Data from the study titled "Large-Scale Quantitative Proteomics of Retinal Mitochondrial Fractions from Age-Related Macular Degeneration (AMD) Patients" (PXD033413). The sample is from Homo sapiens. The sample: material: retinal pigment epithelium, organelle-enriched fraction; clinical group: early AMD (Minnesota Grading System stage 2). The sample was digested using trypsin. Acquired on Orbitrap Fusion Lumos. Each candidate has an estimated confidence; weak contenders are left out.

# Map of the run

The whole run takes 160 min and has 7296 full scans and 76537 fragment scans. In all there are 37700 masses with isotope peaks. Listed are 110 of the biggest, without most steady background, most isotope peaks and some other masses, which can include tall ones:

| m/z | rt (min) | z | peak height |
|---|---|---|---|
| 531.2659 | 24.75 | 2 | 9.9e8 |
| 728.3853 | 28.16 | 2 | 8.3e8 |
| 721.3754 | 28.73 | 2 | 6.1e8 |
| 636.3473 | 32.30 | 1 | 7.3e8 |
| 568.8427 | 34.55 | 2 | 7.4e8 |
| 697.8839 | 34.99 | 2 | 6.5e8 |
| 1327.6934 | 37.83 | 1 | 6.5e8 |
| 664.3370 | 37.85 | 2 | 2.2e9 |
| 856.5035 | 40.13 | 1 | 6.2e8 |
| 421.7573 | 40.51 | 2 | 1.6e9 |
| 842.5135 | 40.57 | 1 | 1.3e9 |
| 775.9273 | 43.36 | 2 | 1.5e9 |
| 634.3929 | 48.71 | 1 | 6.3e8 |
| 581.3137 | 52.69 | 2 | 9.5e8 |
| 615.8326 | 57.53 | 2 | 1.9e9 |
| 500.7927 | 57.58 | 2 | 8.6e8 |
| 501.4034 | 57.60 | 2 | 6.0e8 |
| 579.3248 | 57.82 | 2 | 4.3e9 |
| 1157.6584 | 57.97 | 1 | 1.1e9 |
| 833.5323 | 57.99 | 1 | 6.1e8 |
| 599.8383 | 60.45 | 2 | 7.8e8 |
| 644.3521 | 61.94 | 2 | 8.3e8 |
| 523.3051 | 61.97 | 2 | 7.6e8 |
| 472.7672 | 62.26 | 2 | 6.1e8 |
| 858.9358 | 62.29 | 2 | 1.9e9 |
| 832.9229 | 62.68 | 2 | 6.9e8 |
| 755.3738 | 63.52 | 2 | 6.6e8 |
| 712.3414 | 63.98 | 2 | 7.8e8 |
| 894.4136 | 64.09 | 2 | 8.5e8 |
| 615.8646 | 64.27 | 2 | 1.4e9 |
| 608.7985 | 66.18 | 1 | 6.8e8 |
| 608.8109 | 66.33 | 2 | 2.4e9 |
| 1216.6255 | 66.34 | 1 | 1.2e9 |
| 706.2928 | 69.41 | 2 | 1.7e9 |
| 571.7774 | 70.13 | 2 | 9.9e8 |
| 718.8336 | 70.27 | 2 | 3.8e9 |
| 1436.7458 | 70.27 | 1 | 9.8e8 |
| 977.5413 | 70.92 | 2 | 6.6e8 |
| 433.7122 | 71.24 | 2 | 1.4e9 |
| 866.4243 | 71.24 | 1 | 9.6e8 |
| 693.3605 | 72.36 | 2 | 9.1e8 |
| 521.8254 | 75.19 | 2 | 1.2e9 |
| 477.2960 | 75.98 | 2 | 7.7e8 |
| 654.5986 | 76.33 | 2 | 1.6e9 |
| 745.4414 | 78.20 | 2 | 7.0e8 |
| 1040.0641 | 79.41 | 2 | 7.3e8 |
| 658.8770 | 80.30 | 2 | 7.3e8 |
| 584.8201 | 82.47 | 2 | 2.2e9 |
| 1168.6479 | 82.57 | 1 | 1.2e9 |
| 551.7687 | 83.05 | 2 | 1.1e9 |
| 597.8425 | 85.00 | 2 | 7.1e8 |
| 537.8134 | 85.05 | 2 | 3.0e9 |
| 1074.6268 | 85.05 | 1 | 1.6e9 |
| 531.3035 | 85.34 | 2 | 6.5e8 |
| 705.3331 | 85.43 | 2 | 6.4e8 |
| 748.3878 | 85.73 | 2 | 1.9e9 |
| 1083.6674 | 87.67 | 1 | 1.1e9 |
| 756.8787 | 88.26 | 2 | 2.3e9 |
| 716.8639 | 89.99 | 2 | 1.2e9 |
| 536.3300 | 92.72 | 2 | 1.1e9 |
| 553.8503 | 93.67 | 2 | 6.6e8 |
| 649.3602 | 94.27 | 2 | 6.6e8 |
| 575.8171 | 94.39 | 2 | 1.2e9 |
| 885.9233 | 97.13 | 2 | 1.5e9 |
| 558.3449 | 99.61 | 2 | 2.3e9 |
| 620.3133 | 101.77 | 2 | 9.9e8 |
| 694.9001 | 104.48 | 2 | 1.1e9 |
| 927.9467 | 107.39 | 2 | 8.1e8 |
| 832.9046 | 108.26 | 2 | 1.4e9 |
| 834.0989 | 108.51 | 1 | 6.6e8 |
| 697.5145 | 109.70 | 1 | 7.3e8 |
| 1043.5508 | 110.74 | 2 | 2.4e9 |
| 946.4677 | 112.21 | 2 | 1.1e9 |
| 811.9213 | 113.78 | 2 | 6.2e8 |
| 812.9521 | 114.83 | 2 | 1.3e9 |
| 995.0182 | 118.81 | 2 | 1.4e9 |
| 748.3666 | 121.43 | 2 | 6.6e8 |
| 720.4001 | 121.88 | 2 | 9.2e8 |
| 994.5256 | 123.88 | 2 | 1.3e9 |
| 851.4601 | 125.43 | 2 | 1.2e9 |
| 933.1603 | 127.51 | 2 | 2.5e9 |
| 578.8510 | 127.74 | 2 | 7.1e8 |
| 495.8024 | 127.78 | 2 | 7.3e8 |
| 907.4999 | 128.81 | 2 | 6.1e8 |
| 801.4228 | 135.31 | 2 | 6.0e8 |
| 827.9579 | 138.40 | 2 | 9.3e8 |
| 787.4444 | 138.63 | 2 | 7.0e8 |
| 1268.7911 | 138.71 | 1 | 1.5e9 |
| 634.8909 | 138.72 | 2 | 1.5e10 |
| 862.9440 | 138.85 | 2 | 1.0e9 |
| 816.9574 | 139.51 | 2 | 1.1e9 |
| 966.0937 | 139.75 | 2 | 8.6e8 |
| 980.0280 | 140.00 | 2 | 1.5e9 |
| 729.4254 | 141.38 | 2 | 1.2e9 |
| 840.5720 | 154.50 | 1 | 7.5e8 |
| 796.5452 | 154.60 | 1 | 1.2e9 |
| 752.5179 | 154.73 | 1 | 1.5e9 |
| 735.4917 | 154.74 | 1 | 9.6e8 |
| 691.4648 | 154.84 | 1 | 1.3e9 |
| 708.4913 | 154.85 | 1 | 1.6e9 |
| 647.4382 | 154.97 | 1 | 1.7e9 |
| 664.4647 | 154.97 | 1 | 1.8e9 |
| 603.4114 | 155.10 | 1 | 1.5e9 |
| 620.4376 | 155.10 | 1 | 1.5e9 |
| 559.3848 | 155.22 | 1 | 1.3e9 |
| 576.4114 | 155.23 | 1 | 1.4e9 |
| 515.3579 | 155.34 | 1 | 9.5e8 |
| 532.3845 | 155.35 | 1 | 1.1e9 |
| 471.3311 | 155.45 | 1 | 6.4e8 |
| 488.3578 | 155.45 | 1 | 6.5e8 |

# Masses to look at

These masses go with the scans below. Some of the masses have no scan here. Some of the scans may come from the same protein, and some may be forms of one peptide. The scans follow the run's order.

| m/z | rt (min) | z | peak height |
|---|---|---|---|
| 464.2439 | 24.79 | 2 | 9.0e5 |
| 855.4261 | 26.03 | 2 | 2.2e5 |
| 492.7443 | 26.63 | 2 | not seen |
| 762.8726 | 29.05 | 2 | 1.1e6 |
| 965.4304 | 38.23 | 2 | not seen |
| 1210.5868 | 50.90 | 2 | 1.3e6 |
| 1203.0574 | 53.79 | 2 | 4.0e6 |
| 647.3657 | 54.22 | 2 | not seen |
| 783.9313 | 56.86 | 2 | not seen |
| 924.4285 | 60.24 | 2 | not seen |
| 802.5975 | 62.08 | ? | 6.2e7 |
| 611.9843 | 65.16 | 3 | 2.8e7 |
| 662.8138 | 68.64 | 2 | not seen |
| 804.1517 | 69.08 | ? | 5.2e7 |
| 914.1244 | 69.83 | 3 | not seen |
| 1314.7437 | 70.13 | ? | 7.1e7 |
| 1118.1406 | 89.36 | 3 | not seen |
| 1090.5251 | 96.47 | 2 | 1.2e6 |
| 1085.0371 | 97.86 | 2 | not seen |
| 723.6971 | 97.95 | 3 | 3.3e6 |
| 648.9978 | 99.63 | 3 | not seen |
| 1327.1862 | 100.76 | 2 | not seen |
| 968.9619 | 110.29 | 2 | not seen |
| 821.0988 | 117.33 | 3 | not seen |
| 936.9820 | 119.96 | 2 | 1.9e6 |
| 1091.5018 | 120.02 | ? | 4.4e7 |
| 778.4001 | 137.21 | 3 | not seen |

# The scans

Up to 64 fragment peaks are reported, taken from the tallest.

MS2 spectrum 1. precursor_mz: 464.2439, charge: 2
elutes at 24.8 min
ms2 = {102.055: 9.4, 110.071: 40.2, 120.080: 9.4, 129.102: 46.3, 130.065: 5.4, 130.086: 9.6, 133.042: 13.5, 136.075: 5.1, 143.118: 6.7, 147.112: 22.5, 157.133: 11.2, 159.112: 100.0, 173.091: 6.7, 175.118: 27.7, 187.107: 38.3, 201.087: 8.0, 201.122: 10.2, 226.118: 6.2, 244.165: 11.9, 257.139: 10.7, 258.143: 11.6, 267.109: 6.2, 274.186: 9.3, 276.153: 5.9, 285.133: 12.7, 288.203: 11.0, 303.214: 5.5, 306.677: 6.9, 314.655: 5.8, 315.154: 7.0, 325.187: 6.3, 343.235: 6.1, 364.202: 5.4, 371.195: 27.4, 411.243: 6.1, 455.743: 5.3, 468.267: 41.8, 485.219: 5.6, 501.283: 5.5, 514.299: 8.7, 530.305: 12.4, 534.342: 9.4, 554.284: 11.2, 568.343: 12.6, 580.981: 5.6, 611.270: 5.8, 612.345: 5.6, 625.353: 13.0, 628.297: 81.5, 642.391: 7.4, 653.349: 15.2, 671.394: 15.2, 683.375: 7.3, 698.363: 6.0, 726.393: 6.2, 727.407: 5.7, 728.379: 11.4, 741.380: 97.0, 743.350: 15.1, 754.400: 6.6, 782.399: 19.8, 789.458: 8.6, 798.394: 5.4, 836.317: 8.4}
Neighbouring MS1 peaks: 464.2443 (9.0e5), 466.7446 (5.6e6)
Fragment annotation:
y(1) +R 175.118
y(2) +V 274.186
y(3) +H 411.243
y(4) +G 468.267
y(5) +C[Carbamidomethyl] 628.297
y(5)++ 314.655
y(6) +L 741.380
y(6)++ 371.195
b(2) +SV 187.107
y(5)-NH3 611.270
a(2) 159.112
imm H 110.071
imm C(cam) 133.042
Rank 1: SVLC[Carbamidomethyl]GHVR [high]

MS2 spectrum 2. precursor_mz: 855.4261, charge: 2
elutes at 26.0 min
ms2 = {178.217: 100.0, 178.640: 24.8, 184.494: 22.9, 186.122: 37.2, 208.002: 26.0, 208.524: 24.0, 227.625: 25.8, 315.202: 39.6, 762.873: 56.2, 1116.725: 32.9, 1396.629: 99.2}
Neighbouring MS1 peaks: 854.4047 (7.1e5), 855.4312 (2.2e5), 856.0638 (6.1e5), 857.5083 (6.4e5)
Fragment annotation:
y(3) +PAK 315.202
y(13) 1396.629
y(14)++ +K 762.873
b(2) +GK 186.122
Rank 1: GKKPSDYTWSSSAPAK [low]

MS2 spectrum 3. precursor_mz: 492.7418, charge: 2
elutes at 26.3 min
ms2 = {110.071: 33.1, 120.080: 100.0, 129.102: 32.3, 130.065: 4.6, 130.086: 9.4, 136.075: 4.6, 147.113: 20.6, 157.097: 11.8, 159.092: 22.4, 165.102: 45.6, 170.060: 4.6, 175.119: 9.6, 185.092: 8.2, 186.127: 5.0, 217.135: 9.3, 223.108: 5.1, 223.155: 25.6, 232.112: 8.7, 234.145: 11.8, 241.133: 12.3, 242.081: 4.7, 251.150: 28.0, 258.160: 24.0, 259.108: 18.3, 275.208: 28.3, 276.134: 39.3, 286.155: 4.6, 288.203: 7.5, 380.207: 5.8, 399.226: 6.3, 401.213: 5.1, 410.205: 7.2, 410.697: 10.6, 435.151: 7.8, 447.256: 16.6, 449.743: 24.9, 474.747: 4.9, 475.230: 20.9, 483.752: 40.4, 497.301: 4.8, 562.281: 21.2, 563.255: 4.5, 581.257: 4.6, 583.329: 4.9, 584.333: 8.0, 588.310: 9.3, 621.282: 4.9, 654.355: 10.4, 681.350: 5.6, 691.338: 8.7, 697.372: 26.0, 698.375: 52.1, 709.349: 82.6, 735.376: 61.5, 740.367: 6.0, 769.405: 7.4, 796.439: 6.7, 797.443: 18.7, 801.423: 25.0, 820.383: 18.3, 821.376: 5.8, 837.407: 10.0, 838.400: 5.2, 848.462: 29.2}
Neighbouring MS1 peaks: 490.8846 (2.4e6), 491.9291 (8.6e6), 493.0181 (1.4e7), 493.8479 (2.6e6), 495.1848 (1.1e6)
Fragment annotation:
y(1) +K 147.113
y(2) +K 275.208
y(4) +GD 447.256
y(5) +D 562.281
y(6) +F 709.349
y(7) +Q 837.407
b(2) +FQ 276.134
y(1)-H2O 129.102
y(1)-NH3 130.086
y(6)-H2O 691.338
y(7)-NH3 820.383
y(7)-H2O++ 410.205
y(7)-NH3++ 410.697
b(2)-NH3 259.108
internal-FDGD 435.151
imm F 120.080
Rank 1: FQFDGDKK [high]

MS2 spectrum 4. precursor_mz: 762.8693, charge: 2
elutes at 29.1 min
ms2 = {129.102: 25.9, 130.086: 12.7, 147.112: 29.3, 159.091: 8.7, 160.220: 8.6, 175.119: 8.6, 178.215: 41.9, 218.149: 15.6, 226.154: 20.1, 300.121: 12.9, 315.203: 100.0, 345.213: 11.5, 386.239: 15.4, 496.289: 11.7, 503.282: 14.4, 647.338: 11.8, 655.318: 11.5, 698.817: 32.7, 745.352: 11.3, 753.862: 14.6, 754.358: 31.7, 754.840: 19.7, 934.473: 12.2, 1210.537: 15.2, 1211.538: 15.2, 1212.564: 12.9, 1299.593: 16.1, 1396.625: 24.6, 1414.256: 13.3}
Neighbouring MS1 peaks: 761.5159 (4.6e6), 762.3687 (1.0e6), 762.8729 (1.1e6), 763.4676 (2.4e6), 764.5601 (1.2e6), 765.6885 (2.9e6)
Fragment annotation:
y(1) +K 147.112
y(2) +A 218.149
y(3) +P 315.203
y(4) +A 386.239
y(7) +SSS 647.338
y(9) +TW 934.473
y(11) +DY 1212.564
y(12) +S 1299.593
y(13) +P 1396.625
y(13)++ 698.817
b(2) +KP 226.154
b(11) 1210.537
y(1)-H2O 129.102
y(1)-NH3 130.086
parent-H2O++ 753.862
parent-NH3++ 754.358
internal-PSD 300.121
imm W 159.091
b(11) M+1 1211.538
Rank 1: KPSDYTWSSSAPAK [high]

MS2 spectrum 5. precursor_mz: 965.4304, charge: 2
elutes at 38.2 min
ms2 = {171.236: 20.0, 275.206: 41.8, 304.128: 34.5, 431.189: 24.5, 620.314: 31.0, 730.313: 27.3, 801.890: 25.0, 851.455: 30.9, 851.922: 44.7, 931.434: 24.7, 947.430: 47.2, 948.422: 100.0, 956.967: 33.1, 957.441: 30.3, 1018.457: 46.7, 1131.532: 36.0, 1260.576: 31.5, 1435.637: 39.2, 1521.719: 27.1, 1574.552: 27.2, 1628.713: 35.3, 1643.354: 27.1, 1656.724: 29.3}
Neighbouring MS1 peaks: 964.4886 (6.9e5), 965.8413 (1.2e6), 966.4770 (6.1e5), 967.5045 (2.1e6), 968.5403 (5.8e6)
Fragment annotation:
y(6) 620.314
y(9) +SSH 931.434
y(10) +S 1018.457
y(11) +L 1131.532
y(12) +E 1260.576
y(15) +SSS 1521.719
b(3)-H2O 304.128
Rank 1: SSFSSSSELSSSHGPGFSR [fairly high]

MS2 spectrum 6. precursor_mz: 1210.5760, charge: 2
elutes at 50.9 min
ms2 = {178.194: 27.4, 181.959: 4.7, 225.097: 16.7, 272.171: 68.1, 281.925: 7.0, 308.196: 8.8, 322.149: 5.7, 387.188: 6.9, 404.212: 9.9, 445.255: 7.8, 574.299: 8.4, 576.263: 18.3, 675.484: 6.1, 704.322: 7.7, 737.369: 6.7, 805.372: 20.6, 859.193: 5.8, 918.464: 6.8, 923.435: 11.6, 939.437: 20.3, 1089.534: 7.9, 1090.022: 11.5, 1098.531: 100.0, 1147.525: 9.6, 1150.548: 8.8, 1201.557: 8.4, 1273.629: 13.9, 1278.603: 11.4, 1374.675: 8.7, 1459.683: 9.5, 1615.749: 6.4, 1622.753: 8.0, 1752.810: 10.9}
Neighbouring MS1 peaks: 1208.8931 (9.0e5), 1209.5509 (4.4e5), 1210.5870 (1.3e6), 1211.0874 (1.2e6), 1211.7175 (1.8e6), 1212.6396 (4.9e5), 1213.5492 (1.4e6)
Fragment annotation:
y(3) +QEK 404.212
y(5) +GD 576.263
y(6) +Q 704.322
y(7) +T 805.372
y(8) +L 918.464
y(11) +LNQ 1273.629
y(13) +AD 1459.683
y(14) +Y 1622.753
y(19)++ 1098.531
b(2) +SH 225.097
b(3) +P 322.149
b(10) 1147.525
y(3)-NH3 387.188
y(19)-H2O++ 1089.534
y(19)-NH3++ 1090.022
parent-H2O++ 1201.557
internal-PPL 308.196
internal-HPPL 445.255
internal-PPLHE 574.299
Rank 1: SHPPLHEYADLNQLTQGDQEK [high]

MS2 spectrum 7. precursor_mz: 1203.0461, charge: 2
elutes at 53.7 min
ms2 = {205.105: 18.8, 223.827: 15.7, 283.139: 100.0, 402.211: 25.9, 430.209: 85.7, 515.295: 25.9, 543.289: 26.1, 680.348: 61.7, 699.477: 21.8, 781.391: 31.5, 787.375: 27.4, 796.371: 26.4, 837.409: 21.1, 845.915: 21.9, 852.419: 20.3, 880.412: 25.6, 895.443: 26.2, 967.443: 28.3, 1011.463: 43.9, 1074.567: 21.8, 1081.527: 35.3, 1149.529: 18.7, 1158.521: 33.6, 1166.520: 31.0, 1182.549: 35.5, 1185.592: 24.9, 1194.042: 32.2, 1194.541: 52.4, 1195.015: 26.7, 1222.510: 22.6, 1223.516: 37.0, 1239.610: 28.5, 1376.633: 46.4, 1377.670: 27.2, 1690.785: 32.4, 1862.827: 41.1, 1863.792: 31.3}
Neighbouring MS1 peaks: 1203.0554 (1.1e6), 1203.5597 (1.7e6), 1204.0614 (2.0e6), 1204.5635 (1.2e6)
Fragment annotation:
y(12) 1166.520
y(13) +G 1223.516
y(18) 1862.827
b(3) +PGQ 283.139
b(4) +F 430.209
b(5) +I 543.289
b(6) +H 680.348
b(7) +T 781.391
b(8) +N 895.443
b(9) +W 1081.527
b(10) +T 1182.549
b(11) +G 1239.610
b(12) +H 1376.633
b(15)++ +GGT 796.371
b(16) +V 1690.785
b(16)++ 845.915
b(22)++ 1158.521
b(15)-H2O++ 787.375
b(16)-NH3++ 837.409
b(17)-H2O++ 880.412
b(19)-H2O++ 967.443
b(20)-NH3++ 1011.463
b(22)-H2O++ 1149.529
a(4) 402.211
a(5) 515.295
parent-H2O++ 1194.042
parent-NH3++ 1194.541
Rank 1: PGQFIHTNWTGHGGTVSSSSYNA [high]

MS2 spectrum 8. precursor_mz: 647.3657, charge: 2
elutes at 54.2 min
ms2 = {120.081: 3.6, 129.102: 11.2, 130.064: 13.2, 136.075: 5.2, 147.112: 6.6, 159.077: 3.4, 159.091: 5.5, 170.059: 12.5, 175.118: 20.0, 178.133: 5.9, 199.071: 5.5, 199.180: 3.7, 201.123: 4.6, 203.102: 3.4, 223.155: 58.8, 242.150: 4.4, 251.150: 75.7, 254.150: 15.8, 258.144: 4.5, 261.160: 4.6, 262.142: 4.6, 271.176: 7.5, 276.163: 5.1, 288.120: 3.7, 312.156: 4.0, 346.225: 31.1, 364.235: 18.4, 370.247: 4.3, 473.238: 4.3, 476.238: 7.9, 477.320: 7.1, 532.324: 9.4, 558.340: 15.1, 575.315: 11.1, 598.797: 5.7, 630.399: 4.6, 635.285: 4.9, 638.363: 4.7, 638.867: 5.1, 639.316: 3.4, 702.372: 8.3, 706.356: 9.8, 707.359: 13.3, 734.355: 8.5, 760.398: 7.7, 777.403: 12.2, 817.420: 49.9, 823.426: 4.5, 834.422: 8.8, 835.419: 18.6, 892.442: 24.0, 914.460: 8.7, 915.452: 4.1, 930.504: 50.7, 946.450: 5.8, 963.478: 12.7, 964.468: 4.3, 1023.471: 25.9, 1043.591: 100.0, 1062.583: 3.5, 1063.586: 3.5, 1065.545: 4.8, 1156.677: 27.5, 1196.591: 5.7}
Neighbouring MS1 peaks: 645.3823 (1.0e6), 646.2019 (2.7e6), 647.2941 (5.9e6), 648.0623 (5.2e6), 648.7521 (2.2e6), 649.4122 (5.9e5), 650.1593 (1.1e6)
Fragment annotation:
y(1) +R 175.118
y(5) 558.340
y(7) +SD 760.398
y(8) +G 817.420
y(9) +L 930.504
y(10) +L 1043.591
y(11) +L 1156.677
b(2) +HL 251.150
b(3) +L 364.235
b(4) +L 477.320
y(2)-NH3 271.176
y(3)-NH3 370.247
b(3)-H2O 346.225
a(2) 223.155
parent-H2O++ 638.363
internal-LGS 258.144
parent-H2O++ M+1 638.867
Rank 1: HLLLGSDNGVIR [high]

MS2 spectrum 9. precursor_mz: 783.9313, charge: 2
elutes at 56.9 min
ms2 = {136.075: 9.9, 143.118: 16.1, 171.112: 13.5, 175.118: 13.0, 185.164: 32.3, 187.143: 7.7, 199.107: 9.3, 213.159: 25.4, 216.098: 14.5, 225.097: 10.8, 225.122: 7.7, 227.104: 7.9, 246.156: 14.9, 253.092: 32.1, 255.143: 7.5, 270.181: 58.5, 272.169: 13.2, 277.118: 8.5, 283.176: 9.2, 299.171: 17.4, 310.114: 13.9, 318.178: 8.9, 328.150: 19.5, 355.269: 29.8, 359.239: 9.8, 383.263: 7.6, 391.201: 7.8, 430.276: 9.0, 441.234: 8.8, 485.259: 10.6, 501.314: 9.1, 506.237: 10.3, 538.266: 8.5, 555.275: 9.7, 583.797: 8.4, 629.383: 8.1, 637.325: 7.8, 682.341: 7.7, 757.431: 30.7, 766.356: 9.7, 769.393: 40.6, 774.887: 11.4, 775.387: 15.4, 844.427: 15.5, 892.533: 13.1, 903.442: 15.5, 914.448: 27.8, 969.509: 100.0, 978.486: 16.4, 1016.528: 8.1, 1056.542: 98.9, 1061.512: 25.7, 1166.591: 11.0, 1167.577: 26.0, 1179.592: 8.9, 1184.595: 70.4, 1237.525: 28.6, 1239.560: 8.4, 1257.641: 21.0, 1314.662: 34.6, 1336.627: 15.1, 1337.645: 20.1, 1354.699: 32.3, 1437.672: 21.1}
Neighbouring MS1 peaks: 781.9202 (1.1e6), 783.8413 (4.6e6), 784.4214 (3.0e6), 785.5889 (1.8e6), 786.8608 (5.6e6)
Fragment annotation:
y(1) +R 175.118
y(2) +A 246.156
y(3) +L 359.239
y(4) +A 430.276
y(5) +A 501.314
y(7) +QQ 757.431
y(9) +PD 969.509
y(9)++ 485.259
y(10) +S 1056.542
y(11) +Q 1184.595
y(13) +GI 1354.699
b(2) +IV 213.159
b(3) +G 270.181
b(4) +I 383.263
y(11)-H2O 1166.591
y(11)-NH3 1167.577
y(11)-H2O++ 583.797
a(2) 185.164
a(4) 355.269
internal-GI-CO 143.118
internal-GI 171.112
internal-QS 216.098
internal-GIQ 299.171
Rank 1: IVGIQSPDQQAALAR [high]

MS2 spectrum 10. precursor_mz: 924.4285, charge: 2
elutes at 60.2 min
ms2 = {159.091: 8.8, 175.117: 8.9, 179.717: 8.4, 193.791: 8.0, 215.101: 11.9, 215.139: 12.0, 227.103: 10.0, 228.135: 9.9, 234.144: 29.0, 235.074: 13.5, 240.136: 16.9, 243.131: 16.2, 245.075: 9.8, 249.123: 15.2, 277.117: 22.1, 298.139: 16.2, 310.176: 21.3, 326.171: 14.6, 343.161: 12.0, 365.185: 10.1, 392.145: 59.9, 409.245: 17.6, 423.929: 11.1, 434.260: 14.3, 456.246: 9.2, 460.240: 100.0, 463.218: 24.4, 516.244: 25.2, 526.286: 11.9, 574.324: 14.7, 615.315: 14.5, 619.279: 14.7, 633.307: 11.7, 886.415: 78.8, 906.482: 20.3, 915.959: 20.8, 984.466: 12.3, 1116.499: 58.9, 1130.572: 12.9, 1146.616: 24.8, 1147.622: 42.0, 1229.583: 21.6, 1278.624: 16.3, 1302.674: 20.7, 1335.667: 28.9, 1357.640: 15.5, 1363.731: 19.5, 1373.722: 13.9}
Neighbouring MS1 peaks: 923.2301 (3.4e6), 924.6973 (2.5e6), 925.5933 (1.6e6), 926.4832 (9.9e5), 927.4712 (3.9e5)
Fragment annotation:
y(2) +SK 234.144
y(4) +PE 460.240
y(8) 886.415
y(10) +TE 1116.499
y(11) +I 1229.583
y(12) +Q 1357.640
b(2) +FE 277.117
b(3) +D 392.145
a(2) 249.123
internal-DV 215.101
internal-IT 215.139
internal-EP 227.103
internal-VQ 228.135
internal-ED 245.075
internal-PEA 298.139
internal-DVQ 343.161
internal-DVQI 456.246
Rank 1: FEDVQITEPEAEPESK [high]

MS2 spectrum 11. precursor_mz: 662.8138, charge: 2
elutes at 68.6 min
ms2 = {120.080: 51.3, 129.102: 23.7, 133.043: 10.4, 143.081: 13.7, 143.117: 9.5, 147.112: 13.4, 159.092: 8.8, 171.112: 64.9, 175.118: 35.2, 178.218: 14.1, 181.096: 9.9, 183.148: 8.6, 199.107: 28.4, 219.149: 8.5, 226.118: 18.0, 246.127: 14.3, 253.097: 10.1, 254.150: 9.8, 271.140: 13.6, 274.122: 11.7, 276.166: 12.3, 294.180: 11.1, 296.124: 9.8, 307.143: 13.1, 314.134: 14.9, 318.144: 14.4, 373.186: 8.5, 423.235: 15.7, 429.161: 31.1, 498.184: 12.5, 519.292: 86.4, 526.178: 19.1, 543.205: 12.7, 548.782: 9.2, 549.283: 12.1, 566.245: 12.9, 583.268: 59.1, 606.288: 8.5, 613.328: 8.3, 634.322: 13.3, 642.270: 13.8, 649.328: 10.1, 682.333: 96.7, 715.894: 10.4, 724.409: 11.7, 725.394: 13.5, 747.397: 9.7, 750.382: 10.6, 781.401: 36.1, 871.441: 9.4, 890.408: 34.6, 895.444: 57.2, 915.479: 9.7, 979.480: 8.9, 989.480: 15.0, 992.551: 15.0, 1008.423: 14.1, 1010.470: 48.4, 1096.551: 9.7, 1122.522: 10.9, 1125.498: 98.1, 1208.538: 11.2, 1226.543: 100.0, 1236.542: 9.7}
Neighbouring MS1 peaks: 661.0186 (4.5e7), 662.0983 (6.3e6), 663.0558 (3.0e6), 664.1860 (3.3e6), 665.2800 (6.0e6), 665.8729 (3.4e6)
Fragment annotation:
y(1) +K 147.112
y(2) +C[Carbamidomethyl] 307.143
y(7) 890.408
y(8) +V 989.480
y(1)-H2O 129.102
b(3)-H2O 318.144
imm F 120.080
imm C(cam) 133.043
Rank 1: TSFVGSYYLC[Carbamidomethyl]K [fairly high]
Probable co-eluting peptide: AAQIGAHTLSGAC[Carbamidomethyl]LDPGAFK (3+), giving b(2) 143.081, b(3) 271.140, y(2) 294.180, y(5) 519.292, y(6) 634.322, y(11) 1122.522

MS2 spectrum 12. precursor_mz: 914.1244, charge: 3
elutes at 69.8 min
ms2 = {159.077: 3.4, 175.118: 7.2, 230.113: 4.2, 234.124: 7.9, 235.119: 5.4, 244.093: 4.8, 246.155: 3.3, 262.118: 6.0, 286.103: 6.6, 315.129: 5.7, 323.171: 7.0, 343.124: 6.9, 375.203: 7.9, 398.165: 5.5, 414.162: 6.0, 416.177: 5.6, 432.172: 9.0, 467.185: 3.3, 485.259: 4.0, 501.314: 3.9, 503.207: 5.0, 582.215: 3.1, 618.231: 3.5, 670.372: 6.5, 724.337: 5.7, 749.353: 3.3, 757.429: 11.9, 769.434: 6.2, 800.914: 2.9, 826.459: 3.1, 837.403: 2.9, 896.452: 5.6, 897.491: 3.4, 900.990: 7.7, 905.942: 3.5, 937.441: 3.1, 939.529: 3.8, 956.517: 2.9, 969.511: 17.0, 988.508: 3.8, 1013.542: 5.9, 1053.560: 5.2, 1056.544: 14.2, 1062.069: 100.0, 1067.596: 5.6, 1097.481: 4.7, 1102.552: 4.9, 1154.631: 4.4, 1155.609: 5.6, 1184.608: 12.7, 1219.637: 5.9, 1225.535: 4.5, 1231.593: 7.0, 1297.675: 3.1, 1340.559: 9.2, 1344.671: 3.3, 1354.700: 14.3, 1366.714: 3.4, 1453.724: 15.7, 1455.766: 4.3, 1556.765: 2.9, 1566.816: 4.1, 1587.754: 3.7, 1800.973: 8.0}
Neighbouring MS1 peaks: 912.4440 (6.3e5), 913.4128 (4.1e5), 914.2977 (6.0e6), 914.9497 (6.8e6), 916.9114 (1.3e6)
Relative to scan 9, the neutral mass is about 1173.50 Da heavier. Recurring here: scan 9's y(2), y(5), y(7), y(9), y(9)++, y(10), y(11) and y(13). Shifted by that mass: scan 9's b(4) to 1556.765 (b(16) here).
Fragment annotation:
y(1) +R 175.118
y(2) +A 246.155
y(5) +AAL 501.314
y(7) +QQ 757.429
y(9) +PD 969.511
y(9)++ 485.259
y(10) +S 1056.544
y(11) +Q 1184.608
y(12) +I 1297.675
y(13) +G 1354.700
y(17) 1800.973
y(17)++ 900.990
y(19)++ +PQ 1013.542
y(20)++ +P 1062.069
b(5) 432.172
b(6) +A 503.207
b(7) +D 618.231
b(16) 1556.765
y(18)-NH3++ 956.517
y(20)-NH3++ 1053.560
b(3)-H2O 286.103
b(4)-H2O 343.124
b(5)-H2O 414.162
internal-TG 159.077
internal-TGA 230.113
internal-PH 235.119
internal-DQ 244.093
internal-GAAD 315.129
internal-PPQ 323.171
Rank 1: DSTGAADPPQPHIVGIQSPDQQAALAR [high]
Probable co-eluting peptide: NFILDQC[Carbamidomethyl]NVYNSGQR (2+), giving b(2) 262.118, b(3) 375.203, y(6) 724.337, y(8) 937.441, y(9) 1097.481, y(10) 1225.535, y(11) 1340.559

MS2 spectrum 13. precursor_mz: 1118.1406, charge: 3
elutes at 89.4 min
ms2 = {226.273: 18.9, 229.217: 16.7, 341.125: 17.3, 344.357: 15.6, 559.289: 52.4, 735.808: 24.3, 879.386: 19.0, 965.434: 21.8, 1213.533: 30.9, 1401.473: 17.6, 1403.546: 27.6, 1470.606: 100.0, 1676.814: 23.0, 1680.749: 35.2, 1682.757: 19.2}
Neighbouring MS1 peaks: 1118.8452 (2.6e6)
Fragment annotation:
y(10) 1213.533
y(12) +PC[Carbamidomethyl] 1470.606
y(12)++ 735.808
y(14) +PI 1680.749
b(11) 1403.546
Rank 1: EQMPNHYDLDC[Carbamidomethyl]PTAPIPC[Carbamidomethyl]TFSTFGC[Carbamidomethyl]HEK [low]

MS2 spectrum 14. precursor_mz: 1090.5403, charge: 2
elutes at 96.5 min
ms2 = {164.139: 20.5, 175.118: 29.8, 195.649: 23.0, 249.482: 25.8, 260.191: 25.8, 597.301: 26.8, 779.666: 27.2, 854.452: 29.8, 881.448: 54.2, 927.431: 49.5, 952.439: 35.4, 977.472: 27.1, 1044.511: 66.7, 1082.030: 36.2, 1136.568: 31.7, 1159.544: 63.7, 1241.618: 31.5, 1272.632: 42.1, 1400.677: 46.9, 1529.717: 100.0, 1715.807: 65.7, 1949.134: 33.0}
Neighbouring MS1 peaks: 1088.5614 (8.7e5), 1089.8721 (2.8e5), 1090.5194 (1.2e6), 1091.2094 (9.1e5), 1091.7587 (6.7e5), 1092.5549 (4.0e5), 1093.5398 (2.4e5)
Fragment annotation:
y(1) +R 175.118
y(5) 597.301
y(8) +GVQ 881.448
y(9) +Y 1044.511
y(10) +D 1159.544
y(11) +L 1272.632
y(12) +Q 1400.677
y(13) +E 1529.717
y(14) +W 1715.807
y(16)++ +TH 977.472
b(9) 1136.568
parent-NH3++ 1082.030
Rank 1: LLTHWEQLDYGVQFTSSR [high]

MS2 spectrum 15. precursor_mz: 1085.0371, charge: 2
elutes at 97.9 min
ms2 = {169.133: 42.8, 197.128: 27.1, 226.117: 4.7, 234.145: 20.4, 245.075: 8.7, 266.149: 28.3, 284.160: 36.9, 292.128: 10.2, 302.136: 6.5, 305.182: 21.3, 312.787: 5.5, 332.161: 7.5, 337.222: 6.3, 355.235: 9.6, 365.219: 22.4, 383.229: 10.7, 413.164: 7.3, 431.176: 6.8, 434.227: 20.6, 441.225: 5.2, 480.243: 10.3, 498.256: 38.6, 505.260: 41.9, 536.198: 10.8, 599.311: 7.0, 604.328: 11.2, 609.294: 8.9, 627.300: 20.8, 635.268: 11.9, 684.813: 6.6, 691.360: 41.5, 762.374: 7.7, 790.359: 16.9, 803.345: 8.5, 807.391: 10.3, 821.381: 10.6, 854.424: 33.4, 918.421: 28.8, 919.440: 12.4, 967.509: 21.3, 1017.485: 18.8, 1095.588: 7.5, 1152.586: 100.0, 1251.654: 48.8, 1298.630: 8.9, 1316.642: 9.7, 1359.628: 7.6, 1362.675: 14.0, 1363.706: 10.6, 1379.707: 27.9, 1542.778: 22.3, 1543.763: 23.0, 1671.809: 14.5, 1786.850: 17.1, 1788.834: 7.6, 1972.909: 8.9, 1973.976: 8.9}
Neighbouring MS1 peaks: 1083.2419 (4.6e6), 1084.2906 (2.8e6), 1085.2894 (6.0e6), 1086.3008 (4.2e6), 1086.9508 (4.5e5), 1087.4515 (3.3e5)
Fragment annotation:
y(2) +SK 234.145
y(3) +A 305.182
y(4) +E 434.227
y(5) +A 505.260
y(6) +V 604.328
y(7) +S 691.360
y(8) +Y 854.424
y(9) +L 967.509
y(11) +GQ 1152.586
y(12) +V 1251.654
y(13) +Q 1379.707
y(14) +Y 1542.778
y(15) +E 1671.809
y(16) +D 1786.850
b(2) +PV 197.128
b(3) +S 284.160
b(4) +V 383.229
b(5) +D 498.256
b(6) +E 627.300
b(7) +Y 790.359
b(8) +Q 918.421
b(9) +V 1017.485
y(13)-NH3 1362.675
b(3)-H2O 266.149
b(4)-H2O 365.219
b(5)-H2O 480.243
b(6)-H2O 609.294
b(12)-NH3 1298.630
a(2) 169.133
a(4) 355.235
internal-DE 245.075
internal-YQ 292.128
internal-SVD 302.136
internal-SVDE 431.176
internal-DEYQ 536.198
Rank 1: PVSVDEYQVGQLYSVAEASK [high]

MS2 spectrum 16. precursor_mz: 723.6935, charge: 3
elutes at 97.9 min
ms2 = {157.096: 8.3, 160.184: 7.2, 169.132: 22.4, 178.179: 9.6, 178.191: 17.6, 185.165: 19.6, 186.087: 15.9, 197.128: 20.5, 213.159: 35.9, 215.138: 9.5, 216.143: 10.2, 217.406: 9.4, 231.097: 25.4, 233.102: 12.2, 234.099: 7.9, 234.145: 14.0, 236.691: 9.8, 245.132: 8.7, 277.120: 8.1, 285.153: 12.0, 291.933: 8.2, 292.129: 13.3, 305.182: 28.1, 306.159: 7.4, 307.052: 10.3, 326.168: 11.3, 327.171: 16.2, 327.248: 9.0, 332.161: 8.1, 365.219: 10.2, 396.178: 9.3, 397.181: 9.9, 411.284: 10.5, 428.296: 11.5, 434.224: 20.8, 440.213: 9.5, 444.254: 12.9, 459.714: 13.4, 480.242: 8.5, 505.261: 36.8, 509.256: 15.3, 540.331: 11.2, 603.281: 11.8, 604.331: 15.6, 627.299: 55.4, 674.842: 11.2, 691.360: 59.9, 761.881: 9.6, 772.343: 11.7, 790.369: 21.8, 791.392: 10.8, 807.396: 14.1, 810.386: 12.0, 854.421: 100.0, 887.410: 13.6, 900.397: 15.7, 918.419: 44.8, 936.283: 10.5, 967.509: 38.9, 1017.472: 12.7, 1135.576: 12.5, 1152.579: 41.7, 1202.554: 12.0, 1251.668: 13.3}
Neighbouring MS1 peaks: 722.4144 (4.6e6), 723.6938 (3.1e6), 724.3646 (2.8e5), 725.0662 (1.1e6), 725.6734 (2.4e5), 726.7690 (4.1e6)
Same neutral mass as scan 15, at another charge and at about the same time. The peaks in common include scan 15's y(4), y(5), y(6), y(7), y(8), y(9), y(11) and y(12).
Fragment annotation:
y(2) +SK 234.145
y(3) +A 305.182
y(4) +E 434.224
y(5) +A 505.261
y(6) +V 604.331
y(7) +S 691.360
y(8) +Y 854.421
y(9) +L 967.509
y(11) +GQ 1152.579
y(12) +V 1251.668
b(2) +PV 197.128
b(6) 627.299
b(7) +Y 790.369
b(8) +Q 918.419
b(9) +V 1017.472
b(11) +GQ 1202.554
y(11)-NH3 1135.576
b(4)-H2O 365.219
b(5)-H2O 480.242
b(7)-H2O 772.343
b(8)-H2O 900.397
a(2) 169.132
internal-VG 157.096
internal-GQ 186.087
internal-QVG 285.153
internal-YQ 292.129
Rank 1: PVSVDEYQVGQLYSVAEASK [high]

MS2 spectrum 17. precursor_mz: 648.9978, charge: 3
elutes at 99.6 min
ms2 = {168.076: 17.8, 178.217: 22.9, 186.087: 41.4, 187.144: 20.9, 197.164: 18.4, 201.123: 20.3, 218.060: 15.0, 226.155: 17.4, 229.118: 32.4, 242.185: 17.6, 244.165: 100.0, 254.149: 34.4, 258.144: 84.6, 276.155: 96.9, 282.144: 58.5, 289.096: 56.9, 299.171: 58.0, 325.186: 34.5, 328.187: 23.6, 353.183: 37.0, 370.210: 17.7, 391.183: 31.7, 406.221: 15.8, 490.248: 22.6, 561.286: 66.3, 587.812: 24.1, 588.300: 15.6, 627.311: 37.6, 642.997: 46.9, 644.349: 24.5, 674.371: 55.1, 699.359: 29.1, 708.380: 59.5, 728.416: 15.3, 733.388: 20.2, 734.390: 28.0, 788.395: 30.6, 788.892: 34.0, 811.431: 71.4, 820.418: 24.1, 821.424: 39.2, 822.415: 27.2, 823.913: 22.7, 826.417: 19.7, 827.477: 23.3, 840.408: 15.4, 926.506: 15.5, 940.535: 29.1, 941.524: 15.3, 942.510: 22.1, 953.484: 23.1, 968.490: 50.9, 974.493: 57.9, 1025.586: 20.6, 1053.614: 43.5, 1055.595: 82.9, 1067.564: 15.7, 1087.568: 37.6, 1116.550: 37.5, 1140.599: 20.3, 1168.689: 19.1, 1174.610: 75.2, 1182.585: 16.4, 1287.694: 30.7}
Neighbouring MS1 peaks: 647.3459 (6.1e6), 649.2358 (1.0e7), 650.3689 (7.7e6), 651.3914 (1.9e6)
Fragment annotation:
y(2) +EK 276.155
y(3) +D 391.183
y(4) +V 490.248
y(5) +A 561.286
y(6) +I 674.371
y(7) +H 811.431
y(7)++ 406.221
y(8) +Y 974.493
y(9) +L 1087.568
y(10) +S 1174.610
y(10)++ 587.812
y(11) +L 1287.694
y(11)++ 644.349
y(13)++ +GA 708.380
y(14)++ +C[Carbamidomethyl] 788.395
y(15)++ +A 823.913
b(2) +QG 186.087
b(3) +L 299.171
b(4) +A 370.210
y(2)-H2O 258.144
b(2)-H2O 168.076
b(3)-NH3 282.144
b(4)-NH3 353.183
b(9)-H2O 840.408
b(10)-H2O 953.484
b(11)-H2O 1116.550
b(12)-H2O++ 627.311
b(16)-H2O++ 826.417
parent-H2O+++ 642.997
internal-LS 201.123
internal-C[Carbamidomethyl]G 218.060
internal-AC[Carbamidomethyl]G 289.096
y(14)++ M+1 788.892
Rank 1: QGLAC[Carbamidomethyl]GALSLYHIAVDEK [high]

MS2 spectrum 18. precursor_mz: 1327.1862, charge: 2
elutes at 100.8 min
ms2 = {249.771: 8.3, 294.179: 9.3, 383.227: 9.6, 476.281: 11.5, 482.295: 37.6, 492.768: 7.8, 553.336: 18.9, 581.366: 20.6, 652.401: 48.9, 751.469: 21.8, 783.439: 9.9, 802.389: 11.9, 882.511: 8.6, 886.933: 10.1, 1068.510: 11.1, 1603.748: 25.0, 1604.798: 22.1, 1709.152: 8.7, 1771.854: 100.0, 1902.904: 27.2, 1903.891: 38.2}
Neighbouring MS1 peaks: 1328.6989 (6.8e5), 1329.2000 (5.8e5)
Fragment annotation:
y(4) 476.281
y(10) 1068.510
y(15)++ 802.389
y(17) +PA 1771.854
y(18) +M 1902.904
b(5) 482.295
b(6) +V 581.366
b(7) +A 652.401
b(8) +V 751.469
b(9) +M 882.511
internal-PLTA 383.227
internal-PLTAVA 553.336
Rank 1: VPLTAVAVMPAPHTSITMASSDSTLR [fairly high]

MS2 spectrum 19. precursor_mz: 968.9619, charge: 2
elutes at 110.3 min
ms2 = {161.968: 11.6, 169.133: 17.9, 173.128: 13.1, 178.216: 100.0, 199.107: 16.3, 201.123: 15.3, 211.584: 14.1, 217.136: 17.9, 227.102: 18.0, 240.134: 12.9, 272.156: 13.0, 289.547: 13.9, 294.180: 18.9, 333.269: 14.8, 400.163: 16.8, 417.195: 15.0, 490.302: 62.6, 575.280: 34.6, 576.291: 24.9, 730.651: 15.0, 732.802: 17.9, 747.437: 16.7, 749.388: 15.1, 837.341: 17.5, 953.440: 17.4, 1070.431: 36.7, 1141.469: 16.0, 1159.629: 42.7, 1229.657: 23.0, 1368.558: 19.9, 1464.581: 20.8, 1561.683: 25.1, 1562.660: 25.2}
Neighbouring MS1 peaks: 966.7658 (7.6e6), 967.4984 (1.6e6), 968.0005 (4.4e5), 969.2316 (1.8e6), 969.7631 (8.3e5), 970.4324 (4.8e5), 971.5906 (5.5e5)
Fragment annotation:
y(2) +FK 294.180
y(4) +PV 490.302
y(7) +GSI 747.437
y(11) 1159.629
b(2) +SL 201.123
b(4) +DT 417.195
a(2) 173.128
Rank 1: SLDTMDDPDTVGSIPVFK [fairly high]

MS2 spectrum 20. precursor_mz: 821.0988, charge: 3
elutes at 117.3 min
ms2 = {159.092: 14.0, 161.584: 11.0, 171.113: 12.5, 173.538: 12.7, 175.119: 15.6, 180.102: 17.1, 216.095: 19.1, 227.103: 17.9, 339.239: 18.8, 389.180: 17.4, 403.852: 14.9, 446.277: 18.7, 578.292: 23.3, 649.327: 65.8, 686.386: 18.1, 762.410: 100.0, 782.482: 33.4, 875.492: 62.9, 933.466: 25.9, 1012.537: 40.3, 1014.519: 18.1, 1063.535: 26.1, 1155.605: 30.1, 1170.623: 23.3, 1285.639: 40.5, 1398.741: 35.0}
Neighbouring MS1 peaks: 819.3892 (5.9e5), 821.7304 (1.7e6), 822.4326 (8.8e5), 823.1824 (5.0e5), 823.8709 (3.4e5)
Fragment annotation:
y(1) +R 175.119
y(5) 578.292
y(6) +A 649.327
y(7) +L 762.410
y(8) +L 875.492
y(9) +H 1012.537
y(11) +SA 1170.623
y(12) +D 1285.639
y(13) +L 1398.741
b(4) 446.277
internal-AV 171.113
Rank 1: KFAVSQMSALLDSAHLLASSTQR [fairly high]

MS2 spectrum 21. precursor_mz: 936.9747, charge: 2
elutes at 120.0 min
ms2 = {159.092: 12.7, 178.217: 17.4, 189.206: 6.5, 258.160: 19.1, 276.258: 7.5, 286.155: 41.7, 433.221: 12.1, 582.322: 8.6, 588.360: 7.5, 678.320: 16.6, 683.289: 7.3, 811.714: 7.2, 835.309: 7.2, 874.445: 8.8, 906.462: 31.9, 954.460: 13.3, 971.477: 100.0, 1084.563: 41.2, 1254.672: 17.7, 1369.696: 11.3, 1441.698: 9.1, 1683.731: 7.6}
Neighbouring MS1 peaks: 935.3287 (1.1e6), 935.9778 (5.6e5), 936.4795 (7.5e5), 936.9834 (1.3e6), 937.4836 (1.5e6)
Fragment annotation:
y(10) 971.477
y(11) +L 1084.563
y(13) +GI 1254.672
y(14) +D 1369.696
b(2) +VW 286.155
b(3) +F 433.221
y(10)-NH3 954.460
a(2) 258.160
imm W 159.092
Rank 1: VWFADGILPNGEVADAAK [fairly high]

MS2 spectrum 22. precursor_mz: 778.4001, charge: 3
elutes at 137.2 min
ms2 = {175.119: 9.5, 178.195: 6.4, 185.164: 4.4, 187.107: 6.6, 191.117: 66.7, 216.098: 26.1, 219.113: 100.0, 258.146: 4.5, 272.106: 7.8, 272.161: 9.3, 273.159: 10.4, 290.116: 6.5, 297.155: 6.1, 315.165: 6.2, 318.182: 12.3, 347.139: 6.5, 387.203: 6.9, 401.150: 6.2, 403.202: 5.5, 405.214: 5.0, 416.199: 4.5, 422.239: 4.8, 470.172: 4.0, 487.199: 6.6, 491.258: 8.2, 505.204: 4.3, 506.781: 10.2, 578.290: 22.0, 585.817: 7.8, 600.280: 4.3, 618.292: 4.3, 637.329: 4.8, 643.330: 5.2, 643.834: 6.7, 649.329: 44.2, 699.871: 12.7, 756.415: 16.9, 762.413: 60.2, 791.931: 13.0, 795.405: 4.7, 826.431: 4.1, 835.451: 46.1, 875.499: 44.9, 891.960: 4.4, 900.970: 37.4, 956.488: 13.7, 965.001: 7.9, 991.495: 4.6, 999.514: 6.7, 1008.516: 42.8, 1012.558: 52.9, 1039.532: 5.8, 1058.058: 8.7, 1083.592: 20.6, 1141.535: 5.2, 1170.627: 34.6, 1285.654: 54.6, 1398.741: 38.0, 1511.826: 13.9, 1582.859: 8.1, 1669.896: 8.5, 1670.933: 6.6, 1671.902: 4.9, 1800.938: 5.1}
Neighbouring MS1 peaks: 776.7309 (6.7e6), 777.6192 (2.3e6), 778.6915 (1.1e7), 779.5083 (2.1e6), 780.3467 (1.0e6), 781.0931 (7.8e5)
Compared with scan 20, this peptide measures about 128.10 Da lighter. The peaks in common include scan 20's y(5), y(6), y(7), y(8), y(9), y(11), y(12) and y(13). Moved by the same mass: that scan's b(4) to 318.182 (b(3) here).
Fragment annotation:
y(1) +R 175.119
y(4) +STQ 491.258
y(5) +S 578.290
y(6) +A 649.329
y(7) +L 762.413
y(8) +L 875.499
y(9) +H 1012.558
y(9)++ 506.781
y(10) +A 1083.592
y(11) +S 1170.627
y(11)++ 585.817
y(12) +D 1285.654
y(12)++ 643.330
y(13) +L 1398.741
y(13)++ 699.871
y(14) +L 1511.826
y(14)++ 756.415
y(15) +A 1582.859
y(15)++ 791.931
y(16) +S 1669.896
y(16)++ 835.451
y(17) +M 1800.938
y(17)++ 900.970
y(18)++ +Q 965.001
y(19)++ +S 1008.516
y(20)++ +V 1058.058
b(2) +FA 219.113
b(3) +V 318.182
b(4) +S 405.214
y(17)-H2O++ 891.960
y(19)-H2O++ 999.514
b(4)-H2O 387.203
b(19)-H2O++ 956.488
a(2) 191.117
internal-VS 187.107
internal-SQ 216.098
internal-AVS 258.146
internal-MSA-H2O 272.106
internal-SAL 272.161
internal-MSA 290.116
internal-VSQ-H2O 297.155
internal-VSQ 315.165
internal-SQM 347.139
internal-MSAL 403.202
y(12)++ M+1 643.834
Rank 1: FAVSQMSALLDSAHLLASSTQR [high]

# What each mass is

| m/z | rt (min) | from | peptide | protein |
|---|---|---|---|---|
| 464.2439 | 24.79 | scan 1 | SVLC[Carbamidomethyl]GHVR | WDR81 |
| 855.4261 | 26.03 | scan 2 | GKKPSDYTWSSSAPAK (uncertain) | ASB13, if the peptide is right |
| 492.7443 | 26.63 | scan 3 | FQFDGDKK | PGD |
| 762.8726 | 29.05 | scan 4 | KPSDYTWSSSAPAK | ASB13 |
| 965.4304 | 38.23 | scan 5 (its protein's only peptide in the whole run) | SSFSSSSELSSSHGPGFSR | CNTNAP3B (or a close relative) (rests on one peptide) |
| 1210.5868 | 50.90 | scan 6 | SHPPLHEYADLNQLTQGDQEK | TGFBRAP1 |
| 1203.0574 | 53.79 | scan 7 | PGQFIHTNWTGHGGTVSSSSYNA | PGD |
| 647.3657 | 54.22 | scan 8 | HLLLGSDNGVIR | WDR81 |
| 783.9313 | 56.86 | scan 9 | IVGIQSPDQQAALAR | ECSIT |
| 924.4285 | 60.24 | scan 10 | FEDVQITEPEAEPESK | RAB11FIP1 |
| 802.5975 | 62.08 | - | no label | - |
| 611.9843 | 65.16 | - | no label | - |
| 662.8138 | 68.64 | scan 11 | TSFVGSYYLC[Carbamidomethyl]K | ZC3H7B |
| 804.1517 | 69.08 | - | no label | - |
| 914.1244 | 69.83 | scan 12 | DSTGAADPPQPHIVGIQSPDQQAALAR | ECSIT |
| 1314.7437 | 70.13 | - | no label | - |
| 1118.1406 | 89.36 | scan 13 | EQMPNHYDLDC[Carbamidomethyl]PTAPIPC[Carbamidomethyl]TFSTFGC[Carbamidomethyl]HEK (uncertain) | TRAF6, if the peptide is right |
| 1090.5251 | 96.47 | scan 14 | LLTHWEQLDYGVQFTSSR | ORMDL1 |
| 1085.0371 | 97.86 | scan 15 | PVSVDEYQVGQLYSVAEASK | PITPNA |
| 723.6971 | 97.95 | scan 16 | PVSVDEYQVGQLYSVAEASK | PITPNA |
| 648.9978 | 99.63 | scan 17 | QGLAC[Carbamidomethyl]GALSLYHIAVDEK | WDR81 |
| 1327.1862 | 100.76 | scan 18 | VPLTAVAVMPAPHTSITMASSDSTLR | WDR81 |
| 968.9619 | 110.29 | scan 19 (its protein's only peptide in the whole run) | SLDTMDDPDTVGSIPVFK | PFKM (rests on one peptide) |
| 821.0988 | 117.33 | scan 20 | KFAVSQMSALLDSAHLLASSTQR | AP3D1 |
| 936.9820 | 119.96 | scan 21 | VWFADGILPNGEVADAAK | ZFYVE9 |
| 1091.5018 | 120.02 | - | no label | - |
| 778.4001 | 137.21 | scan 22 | FAVSQMSALLDSAHLLASSTQR | AP3D1 |

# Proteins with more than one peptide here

- Scans 1, 8, 17 and 18: 4 peptides of WD repeat-containing protein 81 (WDR81, Q562E7). These scans cover residues 277-294, 461-468, 1740-1765 and 1927-1938 of its 1941 residues.
- Scans 3 and 7: 2 peptides of 6-phosphogluconate dehydrogenase, decarboxylating (PGD, P52209). These scans cover residues 310-317 and 461-483 of its 483 residues.
- Scans 9 and 12: 2 peptides of Evolutionarily conserved signaling intermediate in Toll pathway, mitochondrial (ECSIT, Q9BQ95). These scans cover residues 252-278 of its 431 residues.
- Scans 20 and 22: 2 peptides of AP-3 complex subunit delta-1 (AP3D1, O14617). These scans cover residues 453-475 of its 1153 residues.